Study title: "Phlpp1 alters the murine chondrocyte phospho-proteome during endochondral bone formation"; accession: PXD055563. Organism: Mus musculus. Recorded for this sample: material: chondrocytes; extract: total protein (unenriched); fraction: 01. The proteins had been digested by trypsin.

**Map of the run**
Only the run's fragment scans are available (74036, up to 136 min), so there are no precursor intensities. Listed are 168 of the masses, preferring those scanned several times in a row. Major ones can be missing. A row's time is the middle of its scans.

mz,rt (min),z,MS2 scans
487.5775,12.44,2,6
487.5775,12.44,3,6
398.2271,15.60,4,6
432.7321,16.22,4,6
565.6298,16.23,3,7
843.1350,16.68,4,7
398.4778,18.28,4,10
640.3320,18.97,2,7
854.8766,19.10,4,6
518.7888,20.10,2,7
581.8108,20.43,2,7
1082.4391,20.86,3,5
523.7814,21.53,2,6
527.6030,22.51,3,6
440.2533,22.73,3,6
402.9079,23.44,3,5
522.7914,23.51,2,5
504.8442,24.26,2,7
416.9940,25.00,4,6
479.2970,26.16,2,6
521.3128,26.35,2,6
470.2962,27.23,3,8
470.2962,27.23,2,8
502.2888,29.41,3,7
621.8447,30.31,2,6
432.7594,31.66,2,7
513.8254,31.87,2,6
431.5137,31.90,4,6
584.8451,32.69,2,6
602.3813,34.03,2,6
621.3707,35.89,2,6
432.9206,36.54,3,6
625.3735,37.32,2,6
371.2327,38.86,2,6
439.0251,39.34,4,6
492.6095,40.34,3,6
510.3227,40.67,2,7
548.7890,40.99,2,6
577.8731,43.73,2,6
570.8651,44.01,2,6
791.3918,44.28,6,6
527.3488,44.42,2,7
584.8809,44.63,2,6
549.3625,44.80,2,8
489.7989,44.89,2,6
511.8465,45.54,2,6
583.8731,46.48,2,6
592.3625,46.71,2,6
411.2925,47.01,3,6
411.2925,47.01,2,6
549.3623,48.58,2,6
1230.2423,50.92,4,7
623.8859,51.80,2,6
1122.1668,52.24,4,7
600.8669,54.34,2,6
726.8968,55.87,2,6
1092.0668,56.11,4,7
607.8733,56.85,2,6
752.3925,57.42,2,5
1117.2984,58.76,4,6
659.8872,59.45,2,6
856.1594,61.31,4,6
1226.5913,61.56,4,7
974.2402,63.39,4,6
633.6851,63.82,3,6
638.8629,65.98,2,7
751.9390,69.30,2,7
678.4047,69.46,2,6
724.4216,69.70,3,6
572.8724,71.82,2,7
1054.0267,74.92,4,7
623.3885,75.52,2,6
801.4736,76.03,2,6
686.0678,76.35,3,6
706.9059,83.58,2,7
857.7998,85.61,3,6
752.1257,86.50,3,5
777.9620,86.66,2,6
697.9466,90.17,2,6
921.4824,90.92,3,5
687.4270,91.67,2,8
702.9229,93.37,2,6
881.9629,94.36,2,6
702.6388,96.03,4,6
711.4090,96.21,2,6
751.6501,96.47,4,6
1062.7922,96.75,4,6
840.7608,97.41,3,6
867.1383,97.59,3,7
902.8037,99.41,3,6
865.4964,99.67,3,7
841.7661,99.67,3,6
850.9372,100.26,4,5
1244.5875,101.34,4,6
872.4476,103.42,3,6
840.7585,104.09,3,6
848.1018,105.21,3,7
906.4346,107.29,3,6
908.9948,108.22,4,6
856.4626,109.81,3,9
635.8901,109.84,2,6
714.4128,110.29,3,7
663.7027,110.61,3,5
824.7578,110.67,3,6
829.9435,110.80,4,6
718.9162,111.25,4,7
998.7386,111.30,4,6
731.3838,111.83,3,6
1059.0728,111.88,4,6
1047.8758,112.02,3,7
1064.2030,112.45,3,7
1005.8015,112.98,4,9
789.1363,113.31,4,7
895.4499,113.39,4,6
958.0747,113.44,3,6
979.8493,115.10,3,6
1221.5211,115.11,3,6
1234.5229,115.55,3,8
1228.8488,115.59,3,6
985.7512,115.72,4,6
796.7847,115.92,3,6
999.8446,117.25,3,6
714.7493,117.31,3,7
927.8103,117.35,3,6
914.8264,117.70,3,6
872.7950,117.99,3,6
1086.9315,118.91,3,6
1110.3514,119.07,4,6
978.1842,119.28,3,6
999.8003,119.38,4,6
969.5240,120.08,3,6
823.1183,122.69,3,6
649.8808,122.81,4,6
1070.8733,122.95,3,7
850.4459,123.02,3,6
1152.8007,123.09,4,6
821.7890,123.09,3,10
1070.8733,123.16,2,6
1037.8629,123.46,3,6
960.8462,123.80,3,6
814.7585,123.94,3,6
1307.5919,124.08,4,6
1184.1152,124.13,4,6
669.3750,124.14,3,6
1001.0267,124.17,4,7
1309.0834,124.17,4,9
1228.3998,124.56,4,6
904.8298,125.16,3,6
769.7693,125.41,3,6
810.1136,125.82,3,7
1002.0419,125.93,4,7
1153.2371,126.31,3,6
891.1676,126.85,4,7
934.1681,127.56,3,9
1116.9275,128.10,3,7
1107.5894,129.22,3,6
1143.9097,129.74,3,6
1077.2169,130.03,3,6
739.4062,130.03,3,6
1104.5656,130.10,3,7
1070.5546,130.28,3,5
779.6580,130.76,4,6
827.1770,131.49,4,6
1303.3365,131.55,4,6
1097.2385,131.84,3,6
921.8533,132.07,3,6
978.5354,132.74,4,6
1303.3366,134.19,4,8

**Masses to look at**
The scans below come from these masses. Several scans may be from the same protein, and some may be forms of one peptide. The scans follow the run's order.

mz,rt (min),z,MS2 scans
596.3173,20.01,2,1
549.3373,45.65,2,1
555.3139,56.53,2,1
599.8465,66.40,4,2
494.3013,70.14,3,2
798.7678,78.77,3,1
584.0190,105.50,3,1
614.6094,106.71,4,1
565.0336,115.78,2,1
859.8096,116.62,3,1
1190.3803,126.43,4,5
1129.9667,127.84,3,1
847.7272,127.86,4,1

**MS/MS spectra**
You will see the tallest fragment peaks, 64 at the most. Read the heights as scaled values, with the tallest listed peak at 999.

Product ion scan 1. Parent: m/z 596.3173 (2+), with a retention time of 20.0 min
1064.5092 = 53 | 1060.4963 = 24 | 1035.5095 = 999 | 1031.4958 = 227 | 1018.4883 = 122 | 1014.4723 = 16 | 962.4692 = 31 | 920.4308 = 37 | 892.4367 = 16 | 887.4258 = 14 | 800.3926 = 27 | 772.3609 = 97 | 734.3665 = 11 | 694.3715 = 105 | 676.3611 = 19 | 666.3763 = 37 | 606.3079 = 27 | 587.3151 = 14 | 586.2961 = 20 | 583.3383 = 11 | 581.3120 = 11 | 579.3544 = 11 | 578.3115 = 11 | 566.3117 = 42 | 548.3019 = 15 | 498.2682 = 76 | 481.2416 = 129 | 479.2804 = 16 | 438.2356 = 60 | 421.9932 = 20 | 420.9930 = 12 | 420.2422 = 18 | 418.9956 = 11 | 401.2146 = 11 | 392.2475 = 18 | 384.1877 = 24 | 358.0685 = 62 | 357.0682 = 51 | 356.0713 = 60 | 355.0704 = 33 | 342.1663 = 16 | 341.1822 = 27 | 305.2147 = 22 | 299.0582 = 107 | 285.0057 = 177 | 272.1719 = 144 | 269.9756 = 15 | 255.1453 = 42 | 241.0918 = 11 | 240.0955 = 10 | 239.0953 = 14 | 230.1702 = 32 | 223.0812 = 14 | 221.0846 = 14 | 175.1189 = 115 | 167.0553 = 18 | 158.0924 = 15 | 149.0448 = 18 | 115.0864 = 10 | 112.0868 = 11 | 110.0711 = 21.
Matched peaks: {"112.09": "immonium R-NH3", "158.09": "y1-NH3", "175.12": "y1", "305.21": "whole tag", "384.19": "y3-NH3", "392.25": "b1", "401.21": "y3", "479.28": "b2", "481.24": "y4-NH3", "498.27": "y4", "548.30": "b3-H2O", "566.31": "b3", "587.32": "parent-H2O^2", "666.38": "a4", "676.36": "b4-H2O", "694.37": "b4", "800.39": "y7"}
Peptide matches:
* (tmtpro)-SSSQPPER (0.98)
From: Kinase (Itpkb, B2RXC2)
Probable second peptide in the scan: (tmtpro)-DGEQGEPR (2+), giving y2 272.17, y5 586.30, b3 606.31, b4 734.37, y7 772.36, b6 920.43

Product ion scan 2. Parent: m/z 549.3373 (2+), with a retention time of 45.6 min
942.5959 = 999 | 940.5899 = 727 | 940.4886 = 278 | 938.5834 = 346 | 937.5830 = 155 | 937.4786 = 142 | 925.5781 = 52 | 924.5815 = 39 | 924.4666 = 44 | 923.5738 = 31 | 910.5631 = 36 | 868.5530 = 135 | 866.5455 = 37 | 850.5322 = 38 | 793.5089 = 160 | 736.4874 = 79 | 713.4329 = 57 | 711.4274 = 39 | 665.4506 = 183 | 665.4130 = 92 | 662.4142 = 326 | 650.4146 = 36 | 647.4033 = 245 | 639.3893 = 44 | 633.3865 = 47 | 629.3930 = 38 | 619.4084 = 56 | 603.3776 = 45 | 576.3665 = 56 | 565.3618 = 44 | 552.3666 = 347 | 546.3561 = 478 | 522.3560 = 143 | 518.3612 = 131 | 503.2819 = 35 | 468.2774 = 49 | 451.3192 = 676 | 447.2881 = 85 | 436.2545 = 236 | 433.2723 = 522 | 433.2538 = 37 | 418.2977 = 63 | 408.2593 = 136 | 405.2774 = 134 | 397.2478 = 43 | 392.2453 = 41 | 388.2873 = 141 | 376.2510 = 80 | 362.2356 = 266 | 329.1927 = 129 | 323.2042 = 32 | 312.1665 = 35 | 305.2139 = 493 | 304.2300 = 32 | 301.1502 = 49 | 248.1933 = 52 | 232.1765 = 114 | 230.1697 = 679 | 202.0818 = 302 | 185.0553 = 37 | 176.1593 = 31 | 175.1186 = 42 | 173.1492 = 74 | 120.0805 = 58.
Matched peaks: no assignments
Peptide matches: unidentified

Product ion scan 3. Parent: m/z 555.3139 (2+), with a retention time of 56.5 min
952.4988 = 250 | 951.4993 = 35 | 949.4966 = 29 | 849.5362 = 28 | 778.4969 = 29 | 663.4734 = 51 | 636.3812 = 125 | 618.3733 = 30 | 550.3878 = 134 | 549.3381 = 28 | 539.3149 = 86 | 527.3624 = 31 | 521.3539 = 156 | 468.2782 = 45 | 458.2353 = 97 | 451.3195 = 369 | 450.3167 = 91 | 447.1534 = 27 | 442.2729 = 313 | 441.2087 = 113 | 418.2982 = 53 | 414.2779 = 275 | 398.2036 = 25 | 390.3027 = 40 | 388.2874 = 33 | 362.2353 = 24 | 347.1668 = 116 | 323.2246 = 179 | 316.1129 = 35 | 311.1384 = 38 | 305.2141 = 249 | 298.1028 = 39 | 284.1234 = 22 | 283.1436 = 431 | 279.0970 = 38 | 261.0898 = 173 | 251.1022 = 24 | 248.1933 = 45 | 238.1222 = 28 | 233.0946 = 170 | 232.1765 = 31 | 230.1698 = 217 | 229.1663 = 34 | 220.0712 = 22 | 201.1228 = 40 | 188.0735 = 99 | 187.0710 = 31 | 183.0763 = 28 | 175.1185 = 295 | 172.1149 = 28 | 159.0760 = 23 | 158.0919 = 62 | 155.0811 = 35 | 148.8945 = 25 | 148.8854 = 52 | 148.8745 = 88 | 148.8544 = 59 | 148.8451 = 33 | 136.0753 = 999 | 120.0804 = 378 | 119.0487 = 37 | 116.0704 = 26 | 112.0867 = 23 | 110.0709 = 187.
Matched peaks: {"233.09": "a2", "261.09": "b2", "305.21": "whole tag", "447.15": "b4", "451.32": "y1", "550.39": "y2", "663.47": "y3", "778.50": "y4", "849.54": "y5"}
Peptide matches:
* MEADLVK(tmtpro) (0.80)
From: Glutamine--tRNA ligase (Qars1, Q8BML9), if the peptide is right

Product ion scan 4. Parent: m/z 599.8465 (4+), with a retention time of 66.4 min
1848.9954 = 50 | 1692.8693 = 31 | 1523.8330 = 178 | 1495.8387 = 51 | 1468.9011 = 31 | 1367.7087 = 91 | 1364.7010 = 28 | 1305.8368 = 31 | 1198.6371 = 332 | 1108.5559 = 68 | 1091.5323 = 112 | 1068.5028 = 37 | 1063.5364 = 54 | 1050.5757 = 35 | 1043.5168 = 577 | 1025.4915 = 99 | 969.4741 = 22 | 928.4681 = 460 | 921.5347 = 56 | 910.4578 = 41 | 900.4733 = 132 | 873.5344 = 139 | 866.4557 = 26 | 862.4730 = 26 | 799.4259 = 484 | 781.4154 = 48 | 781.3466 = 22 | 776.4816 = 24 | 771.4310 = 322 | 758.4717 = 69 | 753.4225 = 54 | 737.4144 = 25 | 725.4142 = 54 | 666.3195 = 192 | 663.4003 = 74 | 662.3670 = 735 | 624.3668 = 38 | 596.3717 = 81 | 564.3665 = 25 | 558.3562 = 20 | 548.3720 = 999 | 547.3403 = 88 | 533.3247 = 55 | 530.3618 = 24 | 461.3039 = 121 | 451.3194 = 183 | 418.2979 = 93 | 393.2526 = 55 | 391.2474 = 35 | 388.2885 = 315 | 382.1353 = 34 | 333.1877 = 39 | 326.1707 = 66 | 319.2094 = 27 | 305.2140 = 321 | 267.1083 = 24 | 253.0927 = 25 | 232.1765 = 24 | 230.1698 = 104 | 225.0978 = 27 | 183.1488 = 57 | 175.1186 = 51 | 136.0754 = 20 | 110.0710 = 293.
Matched peaks: {"110.07": "immonium H", "136.08": "immonium Y", "225.10": "int(DH-CO)", "253.09": "int(DH)", "267.11": "int(HE)", "305.21": "whole tag", "326.17": "int(PLD)", "382.14": "int(EDH)", "418.30": "b1", "451.32": "y1", "530.36": "y2-H2O", "533.32": "y8^3", "547.34": "b2", "548.37": "y2", "596.37": "int(YK(tmtpro))", "662.37": "b3", "663.40": "y3", "725.41": "int(EYK(tmtpro))", "758.47": "y4-H2O", "771.43": "a4", "776.48": "y4", "781.42": "b4-H2O", "799.43": "b4", "862.47": "int(HEYK(tmtpro))", "873.53": "y5", "900.47": "a5", "910.46": "b5-H2O", "928.47": "b5", "1063.54": "a6", "1091.53": "b6", "1305.84": "y6", "1468.90": "y7", "1495.84": "a7", "1523.83": "b7", "1849.00": "b10"}
Peptide matches:
* (tmtpro)-LEDHEYK(tmtpro)PLDPK(tmtpro) (0.99)
From: Calcium homeostasis endoplasmic reticulum protein (Cherp, Q8CGZ0)
Probable second peptide in the scan: (tmtpro)-IDFGESAR (2+), giving y1 175.12, y3 333.19, y6 666.32, b4 737.41, y7 781.35, b5 866.46

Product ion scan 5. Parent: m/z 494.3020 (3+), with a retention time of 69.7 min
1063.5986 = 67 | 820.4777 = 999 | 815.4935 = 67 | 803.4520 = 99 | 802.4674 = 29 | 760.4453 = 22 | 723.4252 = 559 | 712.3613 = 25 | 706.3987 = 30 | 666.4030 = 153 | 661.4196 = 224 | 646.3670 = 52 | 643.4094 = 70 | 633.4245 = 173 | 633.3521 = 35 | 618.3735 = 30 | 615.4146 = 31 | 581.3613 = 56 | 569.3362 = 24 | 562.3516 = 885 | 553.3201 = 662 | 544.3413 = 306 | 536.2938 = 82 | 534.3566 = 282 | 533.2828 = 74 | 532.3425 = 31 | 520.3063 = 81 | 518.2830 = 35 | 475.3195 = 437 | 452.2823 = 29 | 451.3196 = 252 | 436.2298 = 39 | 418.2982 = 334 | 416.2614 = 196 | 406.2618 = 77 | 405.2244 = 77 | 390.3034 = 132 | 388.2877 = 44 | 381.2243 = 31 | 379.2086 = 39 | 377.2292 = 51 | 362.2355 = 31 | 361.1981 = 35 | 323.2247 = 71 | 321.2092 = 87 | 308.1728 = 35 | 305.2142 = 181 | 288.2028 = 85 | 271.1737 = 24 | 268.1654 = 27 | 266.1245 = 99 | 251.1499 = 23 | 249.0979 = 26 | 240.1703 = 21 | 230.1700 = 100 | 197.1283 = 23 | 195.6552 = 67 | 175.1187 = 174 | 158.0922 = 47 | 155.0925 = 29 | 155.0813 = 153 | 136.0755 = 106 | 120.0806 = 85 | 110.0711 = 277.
Matched peaks: {"110.07": "immonium H", "155.08": "int(PG)", "158.09": "y1-NH3", "175.12": "y1", "197.13": "int(VP)", "251.15": "int(IH)", "266.12": "int(HQ)", "268.17": "int(PGI)", "271.17": "y2-NH3", "288.20": "y2", "305.21": "whole tag", "308.17": "int(GIH)", "379.21": "int(IHQ)", "390.30": "a1", "405.22": "int(PGIH)", "416.26": "y3", "418.30": "b1", "436.23": "int(GIHQ)", "475.32": "b2", "533.28": "int(PGIHQ)", "534.36": "a3", "536.29": "y4-NH3", "544.34": "b3-H2O", "553.32": "y4", "562.35": "b3", "633.42": "a4", "643.41": "b4-H2O", "646.37": "int(PGIHQL)", "661.42": "b4", "666.40": "y5", "706.40": "y6-NH3", "723.43": "y6", "803.45": "y7-NH3", "815.49": "b6", "820.48": "y7", "1063.60": "y10"}
Peptide matches:
* (tmtpro)-IGSVPGIHQLR (0.99)
From: ATP-dependent clpX-like chaperone, mitochondrial (Clpx, Q9JHS4)

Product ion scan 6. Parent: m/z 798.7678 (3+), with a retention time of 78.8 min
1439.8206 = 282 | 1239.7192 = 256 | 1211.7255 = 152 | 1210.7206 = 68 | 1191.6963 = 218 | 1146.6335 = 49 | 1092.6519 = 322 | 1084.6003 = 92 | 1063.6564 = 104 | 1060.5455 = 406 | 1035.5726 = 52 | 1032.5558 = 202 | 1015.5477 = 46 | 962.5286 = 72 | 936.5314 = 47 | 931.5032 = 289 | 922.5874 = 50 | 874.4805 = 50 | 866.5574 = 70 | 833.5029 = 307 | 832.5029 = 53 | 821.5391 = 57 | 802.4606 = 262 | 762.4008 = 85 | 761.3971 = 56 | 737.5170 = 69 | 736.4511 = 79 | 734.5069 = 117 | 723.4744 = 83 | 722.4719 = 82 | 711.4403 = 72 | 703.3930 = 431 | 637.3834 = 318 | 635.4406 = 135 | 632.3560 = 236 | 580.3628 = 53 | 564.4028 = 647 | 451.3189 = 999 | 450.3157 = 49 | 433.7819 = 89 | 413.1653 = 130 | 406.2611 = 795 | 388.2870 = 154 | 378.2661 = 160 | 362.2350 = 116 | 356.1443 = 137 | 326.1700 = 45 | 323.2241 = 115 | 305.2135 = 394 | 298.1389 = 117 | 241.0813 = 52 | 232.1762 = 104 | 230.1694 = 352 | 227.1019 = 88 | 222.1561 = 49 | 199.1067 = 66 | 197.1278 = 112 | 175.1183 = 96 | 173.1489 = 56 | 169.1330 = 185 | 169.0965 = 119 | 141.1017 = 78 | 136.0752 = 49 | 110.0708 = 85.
Matched peaks: {"141.10": "int(PA-CO)", "169.10": "int(PA)", "199.11": "int(PE-CO)", "227.10": "int(PE)", "298.14": "int(PEA)", "305.21": "whole tag", "356.14": "int(EEP)", "378.27": "a1", "406.26": "b1", "413.17": "int(PAED)", "451.32": "y1", "564.40": "y2", "632.36": "b3", "703.39": "b4", "734.51": "y4", "802.46": "b5", "821.54": "y5", "922.59": "y6", "931.50": "b6", "1060.55": "b7"}
Peptide matches:
* (tmtpro)-TPEAVEEPAEDTSGIIK(tmtpro) (0.99)
From: tRNA-dihydrouridine(20) synthase [NAD(P)+]-like (Dus2, Q9D7B1)
Probable second peptide in the scan: (tmtpro)-TPEELSAIK(tmtpro) (2+), giving y3 635.44, y4 722.47, b4 761.40, b5 874.48, b7 1032.56

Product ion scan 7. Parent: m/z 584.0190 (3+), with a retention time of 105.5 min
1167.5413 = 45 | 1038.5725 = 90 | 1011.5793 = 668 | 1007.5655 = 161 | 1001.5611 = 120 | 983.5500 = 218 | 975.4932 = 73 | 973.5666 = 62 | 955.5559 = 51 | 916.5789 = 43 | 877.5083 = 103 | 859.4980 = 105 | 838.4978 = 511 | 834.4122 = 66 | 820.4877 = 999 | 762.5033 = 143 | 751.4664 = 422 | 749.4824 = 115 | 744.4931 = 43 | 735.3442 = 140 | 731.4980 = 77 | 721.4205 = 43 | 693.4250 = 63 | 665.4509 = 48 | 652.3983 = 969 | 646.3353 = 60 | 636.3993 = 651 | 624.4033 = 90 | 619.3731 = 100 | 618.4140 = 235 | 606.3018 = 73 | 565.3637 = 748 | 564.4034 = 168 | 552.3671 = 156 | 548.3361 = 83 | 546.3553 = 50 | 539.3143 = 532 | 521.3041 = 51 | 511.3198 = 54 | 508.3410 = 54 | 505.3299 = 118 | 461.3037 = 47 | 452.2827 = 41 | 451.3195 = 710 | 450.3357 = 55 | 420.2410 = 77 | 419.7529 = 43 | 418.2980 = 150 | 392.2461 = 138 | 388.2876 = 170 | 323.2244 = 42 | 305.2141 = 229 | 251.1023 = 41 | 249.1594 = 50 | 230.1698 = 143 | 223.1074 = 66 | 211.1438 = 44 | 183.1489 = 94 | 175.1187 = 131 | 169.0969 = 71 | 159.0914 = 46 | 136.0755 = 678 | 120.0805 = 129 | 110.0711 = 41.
Matched peaks: {"120.08": "immonium F", "136.08": "immonium Y", "223.11": "int(SY-CO)", "251.10": "int(SY)", "305.21": "whole tag", "392.25": "b1", "451.32": "y1", "511.32": "a2", "521.30": "b2-H2O", "539.31": "b2", "548.34": "y2-NH3", "565.36": "y2", "619.37": "y3-NH3", "624.40": "a3", "636.40": "y3", "652.40": "b3", "749.48": "y4", "751.47": "b4", "820.49": "b5-H2O", "838.50": "b5", "973.57": "a6", "983.55": "b6-H2O", "1001.56": "b6"}
Peptide matches:
* (tmtpro)-SFLVSYIANK(tmtpro) (0.99)
From: Glutamine--tRNA ligase (Qars1, Q8BML9)

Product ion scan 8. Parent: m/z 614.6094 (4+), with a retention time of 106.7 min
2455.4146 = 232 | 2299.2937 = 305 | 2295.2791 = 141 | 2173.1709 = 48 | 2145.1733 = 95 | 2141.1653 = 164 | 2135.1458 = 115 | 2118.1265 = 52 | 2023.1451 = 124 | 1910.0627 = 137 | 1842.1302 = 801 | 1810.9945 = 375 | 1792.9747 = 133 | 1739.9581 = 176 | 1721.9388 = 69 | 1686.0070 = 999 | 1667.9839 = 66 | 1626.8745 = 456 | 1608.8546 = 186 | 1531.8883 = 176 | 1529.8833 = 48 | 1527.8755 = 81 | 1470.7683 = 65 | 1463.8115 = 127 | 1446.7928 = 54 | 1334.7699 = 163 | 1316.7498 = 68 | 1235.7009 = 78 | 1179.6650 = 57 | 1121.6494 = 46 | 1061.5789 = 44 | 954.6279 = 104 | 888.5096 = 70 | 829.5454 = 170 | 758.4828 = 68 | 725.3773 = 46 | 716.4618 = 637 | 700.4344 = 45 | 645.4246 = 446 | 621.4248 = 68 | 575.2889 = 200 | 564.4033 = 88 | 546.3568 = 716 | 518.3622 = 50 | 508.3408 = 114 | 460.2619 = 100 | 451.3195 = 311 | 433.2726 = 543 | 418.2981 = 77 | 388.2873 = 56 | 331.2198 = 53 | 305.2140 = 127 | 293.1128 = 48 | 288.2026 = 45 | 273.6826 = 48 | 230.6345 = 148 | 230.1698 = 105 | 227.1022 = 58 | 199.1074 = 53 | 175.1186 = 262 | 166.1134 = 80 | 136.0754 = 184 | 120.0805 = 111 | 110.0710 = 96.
Matched peaks: {"136.08": "immonium Y", "166.11": "y2^2", "175.12": "y1", "230.63": "y3^2", "293.11": "int(YE)", "305.21": "whole tag", "331.22": "y2", "433.27": "b1", "460.26": "y3", "518.36": "a2", "546.36": "b2", "575.29": "y4", "645.42": "b3", "716.46": "b4", "829.55": "b5", "1121.65": "b7", "1235.70": "y7", "1316.75": "y8-H2O", "1334.77": "y8", "1446.79": "y9-NH3", "1463.81": "y9", "1608.85": "y10-H2O", "1626.87": "y10", "1721.94": "y11-H2O", "1739.96": "y11", "1792.97": "y12-H2O", "1810.99": "y12", "1910.06": "y13", "2023.15": "y14", "2455.41": "parent"}
Peptide matches:
* (tmtpro)-QLVAIYEVLK(tmtpro)DDERR (0.99)
From: DnaJ homolog subfamily C member 1 (Dnajc1, Q61712)

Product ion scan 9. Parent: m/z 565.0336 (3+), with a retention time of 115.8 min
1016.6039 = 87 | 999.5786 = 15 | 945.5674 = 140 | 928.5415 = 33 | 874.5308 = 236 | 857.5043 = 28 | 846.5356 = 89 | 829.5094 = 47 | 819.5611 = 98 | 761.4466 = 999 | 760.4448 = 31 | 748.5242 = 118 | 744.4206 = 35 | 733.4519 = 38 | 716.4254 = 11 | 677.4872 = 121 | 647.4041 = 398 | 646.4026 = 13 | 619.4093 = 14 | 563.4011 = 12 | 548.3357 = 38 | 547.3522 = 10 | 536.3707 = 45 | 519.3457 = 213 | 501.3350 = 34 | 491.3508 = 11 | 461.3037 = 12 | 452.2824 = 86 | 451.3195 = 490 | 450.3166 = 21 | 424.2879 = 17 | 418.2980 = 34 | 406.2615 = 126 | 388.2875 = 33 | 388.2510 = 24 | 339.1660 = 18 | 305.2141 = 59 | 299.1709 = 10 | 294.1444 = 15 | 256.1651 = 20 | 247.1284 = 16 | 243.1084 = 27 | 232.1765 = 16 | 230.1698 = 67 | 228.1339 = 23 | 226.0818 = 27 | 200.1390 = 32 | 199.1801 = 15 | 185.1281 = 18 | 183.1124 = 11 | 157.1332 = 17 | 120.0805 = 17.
Matched peaks: {"157.13": "int(IA-CO)", "185.13": "int(IA)", "200.14": "int(NI-CO)", "228.13": "int(NI)", "243.11": "int(QN)", "256.17": "int(IAA)", "299.17": "int(NIA)", "305.21": "whole tag", "406.26": "b1", "451.32": "y1", "491.35": "a2", "501.34": "b2-H2O", "519.35": "b2", "619.41": "a3", "647.40": "b3", "677.49": "y3", "733.45": "a4", "744.42": "b4-NH3", "748.52": "y4", "761.45": "b4", "819.56": "y5", "846.54": "a5", "857.50": "b5-NH3", "874.53": "b5", "928.54": "b6-NH3", "945.57": "b6", "999.58": "b7-NH3", "1016.60": "b7"}
Peptide matches:
* (tmtpro)-TLQNIAALLK(tmtpro) (0.99)
From: Conserved oligomeric Golgi complex subunit 7 (Cog7, A0A0R4J0Q9)

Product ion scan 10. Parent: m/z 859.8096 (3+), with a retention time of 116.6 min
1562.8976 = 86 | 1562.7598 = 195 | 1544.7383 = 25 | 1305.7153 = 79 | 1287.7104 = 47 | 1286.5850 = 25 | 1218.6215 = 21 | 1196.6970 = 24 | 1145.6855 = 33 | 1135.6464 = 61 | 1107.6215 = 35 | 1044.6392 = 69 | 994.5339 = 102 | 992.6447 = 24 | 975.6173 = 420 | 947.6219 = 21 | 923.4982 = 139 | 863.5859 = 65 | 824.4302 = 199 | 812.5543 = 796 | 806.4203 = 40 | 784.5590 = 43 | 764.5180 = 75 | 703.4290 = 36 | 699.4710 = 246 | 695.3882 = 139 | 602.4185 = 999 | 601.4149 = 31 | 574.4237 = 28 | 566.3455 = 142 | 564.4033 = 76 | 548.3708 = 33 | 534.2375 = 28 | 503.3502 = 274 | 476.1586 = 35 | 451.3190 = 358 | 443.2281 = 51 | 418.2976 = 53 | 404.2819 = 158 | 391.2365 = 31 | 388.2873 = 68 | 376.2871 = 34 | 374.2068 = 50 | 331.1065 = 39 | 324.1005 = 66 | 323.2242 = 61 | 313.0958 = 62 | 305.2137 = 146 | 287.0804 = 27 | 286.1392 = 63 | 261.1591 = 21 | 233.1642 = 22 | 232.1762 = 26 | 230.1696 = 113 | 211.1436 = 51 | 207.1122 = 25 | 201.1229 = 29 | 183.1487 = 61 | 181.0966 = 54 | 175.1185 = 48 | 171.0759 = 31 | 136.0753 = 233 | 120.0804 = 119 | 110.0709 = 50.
Matched peaks: {"120.08": "immonium F", "136.08": "immonium Y", "183.15": "int(PI-CO)", "211.14": "int(PI)", "233.16": "int(FL-CO)", "261.16": "int(FL)", "305.21": "whole tag", "324.10": "int(YC(cam))", "374.21": "int(PIY)", "376.29": "a1", "404.28": "b1", "451.32": "y1", "503.35": "b2", "534.24": "int(PIYC(cam))", "566.35": "y2", "574.42": "a3", "602.42": "b3", "695.39": "y3", "699.47": "b4", "784.56": "a5", "806.42": "y4-H2O", "812.55": "b5", "824.43": "y4", "923.50": "y5", "947.62": "a6", "975.62": "b6", "994.53": "y6", "1107.62": "y7", "1135.65": "b7", "1305.72": "b9-H2O"}
Peptide matches:
* (tmtpro)-VVVPIYC(cam)TSFLAVEEDK(tmtpro) (0.99)
From: Calcium homeostasis endoplasmic reticulum protein (Cherp, Q8CGZ0)

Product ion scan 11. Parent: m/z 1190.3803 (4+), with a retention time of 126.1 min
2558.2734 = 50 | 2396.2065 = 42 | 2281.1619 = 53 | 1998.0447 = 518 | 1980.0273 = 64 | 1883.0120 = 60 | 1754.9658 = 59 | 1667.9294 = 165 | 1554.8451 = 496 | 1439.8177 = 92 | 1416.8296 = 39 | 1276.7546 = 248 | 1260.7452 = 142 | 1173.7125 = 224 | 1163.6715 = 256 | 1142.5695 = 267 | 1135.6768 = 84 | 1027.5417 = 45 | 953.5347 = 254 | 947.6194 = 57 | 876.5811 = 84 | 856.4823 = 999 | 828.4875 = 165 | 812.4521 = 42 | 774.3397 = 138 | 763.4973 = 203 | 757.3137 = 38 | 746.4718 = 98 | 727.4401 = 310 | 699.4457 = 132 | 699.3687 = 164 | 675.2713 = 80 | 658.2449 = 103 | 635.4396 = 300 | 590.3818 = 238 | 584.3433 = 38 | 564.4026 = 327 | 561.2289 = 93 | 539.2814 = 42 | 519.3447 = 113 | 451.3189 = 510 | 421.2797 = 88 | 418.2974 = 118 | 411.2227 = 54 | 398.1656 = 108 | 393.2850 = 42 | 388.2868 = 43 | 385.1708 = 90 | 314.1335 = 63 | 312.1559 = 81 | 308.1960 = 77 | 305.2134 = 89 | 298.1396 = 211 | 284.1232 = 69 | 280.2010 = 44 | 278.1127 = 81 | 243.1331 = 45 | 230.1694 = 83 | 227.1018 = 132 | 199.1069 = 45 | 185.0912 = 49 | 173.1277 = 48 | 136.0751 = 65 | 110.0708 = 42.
Matched peaks: {"110.07": "immonium H", "136.08": "immonium Y", "185.09": "int(SP)", "199.11": "int(EP-CO)", "227.10": "int(EP)", "243.13": "int(LE)", "278.11": "int(NY)", "284.12": "int(PGE)", "298.14": "int(PEA)", "305.21": "whole tag", "308.20": "int(PPL)", "314.13": "int(SPE)", "385.17": "int(SPEA)", "398.17": "int(QDPG)", "411.22": "int(PEAL)", "418.30": "b1", "421.28": "int(PPLL)", "451.32": "y1", "519.34": "b2", "539.28": "int(PEALQ)", "561.23": "int(PGENY)", "564.40": "y2", "584.34": "int(PPLLY)", "590.38": "b3", "635.44": "y3", "675.27": "int(PGENYN)", "699.37": "int(PPLLYD)", "699.45": "a4", "727.44": "b4", "746.47": "y4-NH3", "763.50": "y4", "828.49": "a5", "856.48": "b5", "876.58": "y5", "947.62": "y6", "953.53": "b6", "1135.68": "a8", "1163.67": "b8", "1173.71": "y8", "1260.75": "y9", "1276.75": "b9", "1416.83": "y11", "1439.82": "b10", "1554.85": "b11", "1667.93": "b12", "1754.97": "b13", "1883.01": "b14", "1980.03": "b15-H2O", "1998.04": "b15", "2281.16": "b18", "2558.27": "b20"}
Peptide matches:
* (tmtpro)-LTAHEPPLLYDLSQDPGENYNVLESIEGVSPEALQALK(tmtpro) (0.99)
From: Arylsulfatase A (Arsa, P50428)

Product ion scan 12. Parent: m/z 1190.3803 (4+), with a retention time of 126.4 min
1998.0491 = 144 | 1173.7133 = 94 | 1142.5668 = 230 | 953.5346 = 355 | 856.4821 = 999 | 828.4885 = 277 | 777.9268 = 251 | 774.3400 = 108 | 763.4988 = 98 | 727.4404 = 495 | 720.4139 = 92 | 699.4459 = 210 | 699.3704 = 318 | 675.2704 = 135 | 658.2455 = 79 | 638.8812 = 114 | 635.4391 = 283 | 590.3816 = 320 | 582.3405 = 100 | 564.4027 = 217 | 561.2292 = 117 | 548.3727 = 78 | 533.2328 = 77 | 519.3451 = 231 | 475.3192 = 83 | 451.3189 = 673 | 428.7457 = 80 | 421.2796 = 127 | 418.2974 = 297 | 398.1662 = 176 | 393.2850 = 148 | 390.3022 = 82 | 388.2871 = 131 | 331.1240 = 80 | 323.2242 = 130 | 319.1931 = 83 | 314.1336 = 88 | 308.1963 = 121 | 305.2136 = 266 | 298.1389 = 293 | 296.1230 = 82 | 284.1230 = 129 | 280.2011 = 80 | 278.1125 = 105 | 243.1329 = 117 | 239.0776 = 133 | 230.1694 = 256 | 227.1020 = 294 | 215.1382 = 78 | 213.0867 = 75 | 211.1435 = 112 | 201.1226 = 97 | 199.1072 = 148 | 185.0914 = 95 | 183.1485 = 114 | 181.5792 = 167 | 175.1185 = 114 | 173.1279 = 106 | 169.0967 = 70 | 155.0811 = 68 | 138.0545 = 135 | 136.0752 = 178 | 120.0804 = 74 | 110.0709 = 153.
Same precursor as scan 11 and at about the same time. Shared peaks include that scan's b5, b6, b15, y1, y2, y3, y4 and y8.
Matched peaks: {"110.07": "immonium H", "136.08": "immonium Y", "155.08": "int(PG)", "173.13": "int(LS-CO)", "183.15": "int(PL-CO)", "185.09": "int(SP)", "199.11": "int(EP-CO)", "201.12": "int(LS)", "211.14": "int(PL)", "213.09": "int(DP)", "215.14": "int(LE-CO)", "227.10": "int(EP)", "243.13": "int(LE)", "278.11": "int(NY)", "284.12": "int(PGE)", "296.12": "int(SPE-H2O)", "298.14": "int(PEA)", "305.21": "whole tag", "308.20": "int(PPL)", "314.13": "int(SPE)", "331.12": "int(SQD)", "390.30": "a1", "398.17": "int(QDPG)", "418.30": "b1", "421.28": "int(PPLL)", "428.75": "b5^2", "451.32": "y1", "519.35": "b2", "561.23": "int(PGENY)", "564.40": "y2", "582.34": "b8^2", "590.38": "b3", "635.44": "y3", "638.88": "b9^2", "675.27": "int(PGENYN)", "699.37": "int(PPLLYD)", "699.45": "a4", "720.41": "b10^2", "727.44": "b4", "763.50": "y4", "777.93": "b11^2", "828.49": "a5", "856.48": "b5", "953.53": "b6", "1173.71": "y8", "1998.05": "b15"}
Peptide matches:
* (tmtpro)-LTAHEPPLLYDLSQDPGENYNVLESIEGVSPEALQALK(tmtpro) (0.90)
From: Arylsulfatase A (Arsa, P50428)

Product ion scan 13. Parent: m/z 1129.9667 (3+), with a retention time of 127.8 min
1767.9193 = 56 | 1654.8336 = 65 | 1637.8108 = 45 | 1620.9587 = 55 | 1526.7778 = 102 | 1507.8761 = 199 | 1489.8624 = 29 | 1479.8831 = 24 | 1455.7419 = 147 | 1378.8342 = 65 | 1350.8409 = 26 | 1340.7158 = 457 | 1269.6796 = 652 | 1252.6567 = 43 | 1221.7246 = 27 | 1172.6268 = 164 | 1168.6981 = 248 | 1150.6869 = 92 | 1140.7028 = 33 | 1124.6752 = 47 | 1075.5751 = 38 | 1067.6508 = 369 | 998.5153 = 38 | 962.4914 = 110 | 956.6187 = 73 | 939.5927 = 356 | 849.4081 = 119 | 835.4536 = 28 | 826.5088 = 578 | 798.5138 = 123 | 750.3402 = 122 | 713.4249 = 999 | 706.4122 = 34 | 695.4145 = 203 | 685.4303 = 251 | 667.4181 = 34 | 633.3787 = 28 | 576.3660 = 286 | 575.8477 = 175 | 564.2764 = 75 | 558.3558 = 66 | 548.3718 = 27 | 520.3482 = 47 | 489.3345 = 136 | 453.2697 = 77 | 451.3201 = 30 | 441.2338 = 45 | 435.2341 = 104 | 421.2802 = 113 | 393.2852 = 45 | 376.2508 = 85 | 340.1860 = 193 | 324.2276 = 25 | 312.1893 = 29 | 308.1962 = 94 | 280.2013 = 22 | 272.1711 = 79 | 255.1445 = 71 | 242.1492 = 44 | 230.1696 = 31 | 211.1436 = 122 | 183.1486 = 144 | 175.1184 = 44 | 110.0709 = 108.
Matched peaks: {"110.07": "immonium H", "175.12": "y1", "183.15": "int(PI-CO)", "211.14": "int(PI)", "242.15": "int(LQ)", "255.14": "y2-NH3", "272.17": "y2", "308.20": "int(PPI)", "312.19": "int(TPI)", "324.23": "int(PII)", "340.19": "int(PIE)", "376.25": "b1", "421.28": "int(PPII)", "435.23": "y3", "441.23": "int(TPIE)", "453.27": "int(PIEI)", "489.33": "b2", "520.35": "int(PPIIV)", "548.37": "a3", "558.36": "b3-H2O", "564.28": "y4", "575.85": "b8-H2O^2", "576.37": "b3", "633.38": "b9^2", "685.43": "a4", "695.41": "b4-H2O", "713.42": "b4", "750.34": "y6", "798.51": "a5", "826.51": "b5", "849.41": "y7", "939.59": "b6", "962.49": "y8", "1067.65": "b7", "1075.58": "y9", "1140.70": "a8", "1150.69": "b8-H2O", "1168.70": "b8", "1172.63": "y10", "1252.66": "y11-NH3", "1269.68": "y11", "1340.72": "y12", "1350.84": "a10", "1378.83": "b10", "1455.74": "y13", "1479.88": "a11", "1489.86": "b11-H2O", "1507.88": "b11", "1526.78": "y14", "1620.96": "b12", "1637.81": "y15-NH3", "1654.83": "y15", "1767.92": "y16"}
Peptide matches:
* (tmtpro)-ALSHILQTPIEILQADAPPIIVGEEYPR (0.99)
From: Deubiquitinase OTUD6B (Otud6b, Q8K2H2)

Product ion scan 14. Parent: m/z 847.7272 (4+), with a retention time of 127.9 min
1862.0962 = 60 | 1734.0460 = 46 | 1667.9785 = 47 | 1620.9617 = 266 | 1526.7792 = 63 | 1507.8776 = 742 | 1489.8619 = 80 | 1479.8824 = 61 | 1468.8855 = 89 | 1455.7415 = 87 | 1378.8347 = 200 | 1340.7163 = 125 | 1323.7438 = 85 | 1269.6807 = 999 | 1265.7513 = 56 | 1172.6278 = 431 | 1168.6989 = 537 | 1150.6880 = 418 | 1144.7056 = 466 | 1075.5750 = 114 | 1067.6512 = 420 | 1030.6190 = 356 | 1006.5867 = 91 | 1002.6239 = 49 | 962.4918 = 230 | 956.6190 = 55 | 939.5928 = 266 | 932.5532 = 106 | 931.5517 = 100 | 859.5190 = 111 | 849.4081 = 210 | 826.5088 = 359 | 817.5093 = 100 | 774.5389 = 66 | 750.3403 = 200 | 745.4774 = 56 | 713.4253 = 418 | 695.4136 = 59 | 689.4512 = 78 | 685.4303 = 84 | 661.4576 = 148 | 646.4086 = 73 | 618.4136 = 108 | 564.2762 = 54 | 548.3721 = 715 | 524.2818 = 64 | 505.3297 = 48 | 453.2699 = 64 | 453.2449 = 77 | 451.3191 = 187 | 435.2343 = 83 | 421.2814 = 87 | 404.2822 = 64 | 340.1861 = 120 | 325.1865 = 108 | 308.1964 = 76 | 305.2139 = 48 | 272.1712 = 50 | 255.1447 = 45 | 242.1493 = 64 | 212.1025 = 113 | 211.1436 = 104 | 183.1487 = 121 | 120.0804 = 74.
Same neutral mass as scan 13, at another charge and at about the same time. The peaks in common include scan 13's y7, y8, y9, y10, y11, y12, y13 and y14.
Matched peaks: {"183.15": "int(PI-CO)", "211.14": "int(PI)", "242.15": "int(LQ)", "255.14": "y2-NH3", "272.17": "y2", "305.21": "whole tag", "308.20": "int(PPI)", "340.19": "int(PIE)", "421.28": "int(PPII)", "435.23": "y3", "453.27": "int(PIEI)", "548.37": "a3", "564.28": "y4", "685.43": "a4", "695.41": "b4-H2O", "713.43": "b4", "750.34": "y6", "826.51": "b5", "849.41": "y7", "931.55": "b14^2", "939.59": "b6", "962.49": "y8", "1067.65": "b7", "1075.58": "y9", "1150.69": "b8-H2O", "1168.70": "b8", "1172.63": "y10", "1265.75": "b9", "1269.68": "y11", "1340.72": "y12", "1378.83": "b10", "1455.74": "y13", "1479.88": "a11", "1489.86": "b11-H2O", "1507.88": "b11", "1526.78": "y14", "1620.96": "b12", "1734.05": "b13", "1862.10": "b14"}
Peptide matches:
* (tmtpro)-ALSHILQTPIEILQADAPPIIVGEEYPR (0.99)
From: Deubiquitinase OTUD6B (Otud6b, Q8K2H2)
Probable second peptide in the scan: (tmtpro)-VTIAQGGVLPNIQAVLLPK(tmtpro) (3+), giving y1 451.32, b2 505.33, b3 618.41, y3 661.46, b4 689.45, y4 774.54, b5 817.51, b8 1030.62

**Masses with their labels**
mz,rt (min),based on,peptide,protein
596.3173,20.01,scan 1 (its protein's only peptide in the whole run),(tmtpro)-SSSQPPER,Itpkb (rests on one peptide)
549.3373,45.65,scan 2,unlabelled,-
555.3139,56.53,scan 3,MEADLVK(tmtpro) (uncertain),"Qars1, if the peptide is right"
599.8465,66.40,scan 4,(tmtpro)-LEDHEYK(tmtpro)PLDPK(tmtpro),Cherp
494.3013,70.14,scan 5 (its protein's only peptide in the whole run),(tmtpro)-IGSVPGIHQLR,Clpx (rests on one peptide)
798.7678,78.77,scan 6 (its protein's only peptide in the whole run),(tmtpro)-TPEAVEEPAEDTSGIIK(tmtpro),Dus2 (rests on one peptide)
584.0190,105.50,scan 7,(tmtpro)-SFLVSYIANK(tmtpro),Qars1
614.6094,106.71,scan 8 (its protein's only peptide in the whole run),(tmtpro)-QLVAIYEVLK(tmtpro)DDERR,Dnajc1 (rests on one peptide)
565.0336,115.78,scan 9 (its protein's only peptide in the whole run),(tmtpro)-TLQNIAALLK(tmtpro),Cog7 (rests on one peptide)
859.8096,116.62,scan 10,(tmtpro)-VVVPIYC(cam)TSFLAVEEDK(tmtpro),Cherp
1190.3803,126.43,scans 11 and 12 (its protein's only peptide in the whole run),(tmtpro)-LTAHEPPLLYDLSQDPGENYNVLESIEGVSPEALQALK(tmtpro),Arsa (rests on one peptide)
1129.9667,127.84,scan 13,(tmtpro)-ALSHILQTPIEILQADAPPIIVGEEYPR,Otud6b
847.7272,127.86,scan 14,(tmtpro)-ALSHILQTPIEILQADAPPIIVGEEYPR,Otud6b

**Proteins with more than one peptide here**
- Scans 4 and 10: 2 peptides of Calcium homeostasis endoplasmic reticulum protein (Cherp, Q8CGZ0). These scans cover residues 240-256 and 670-681 of its 936 residues.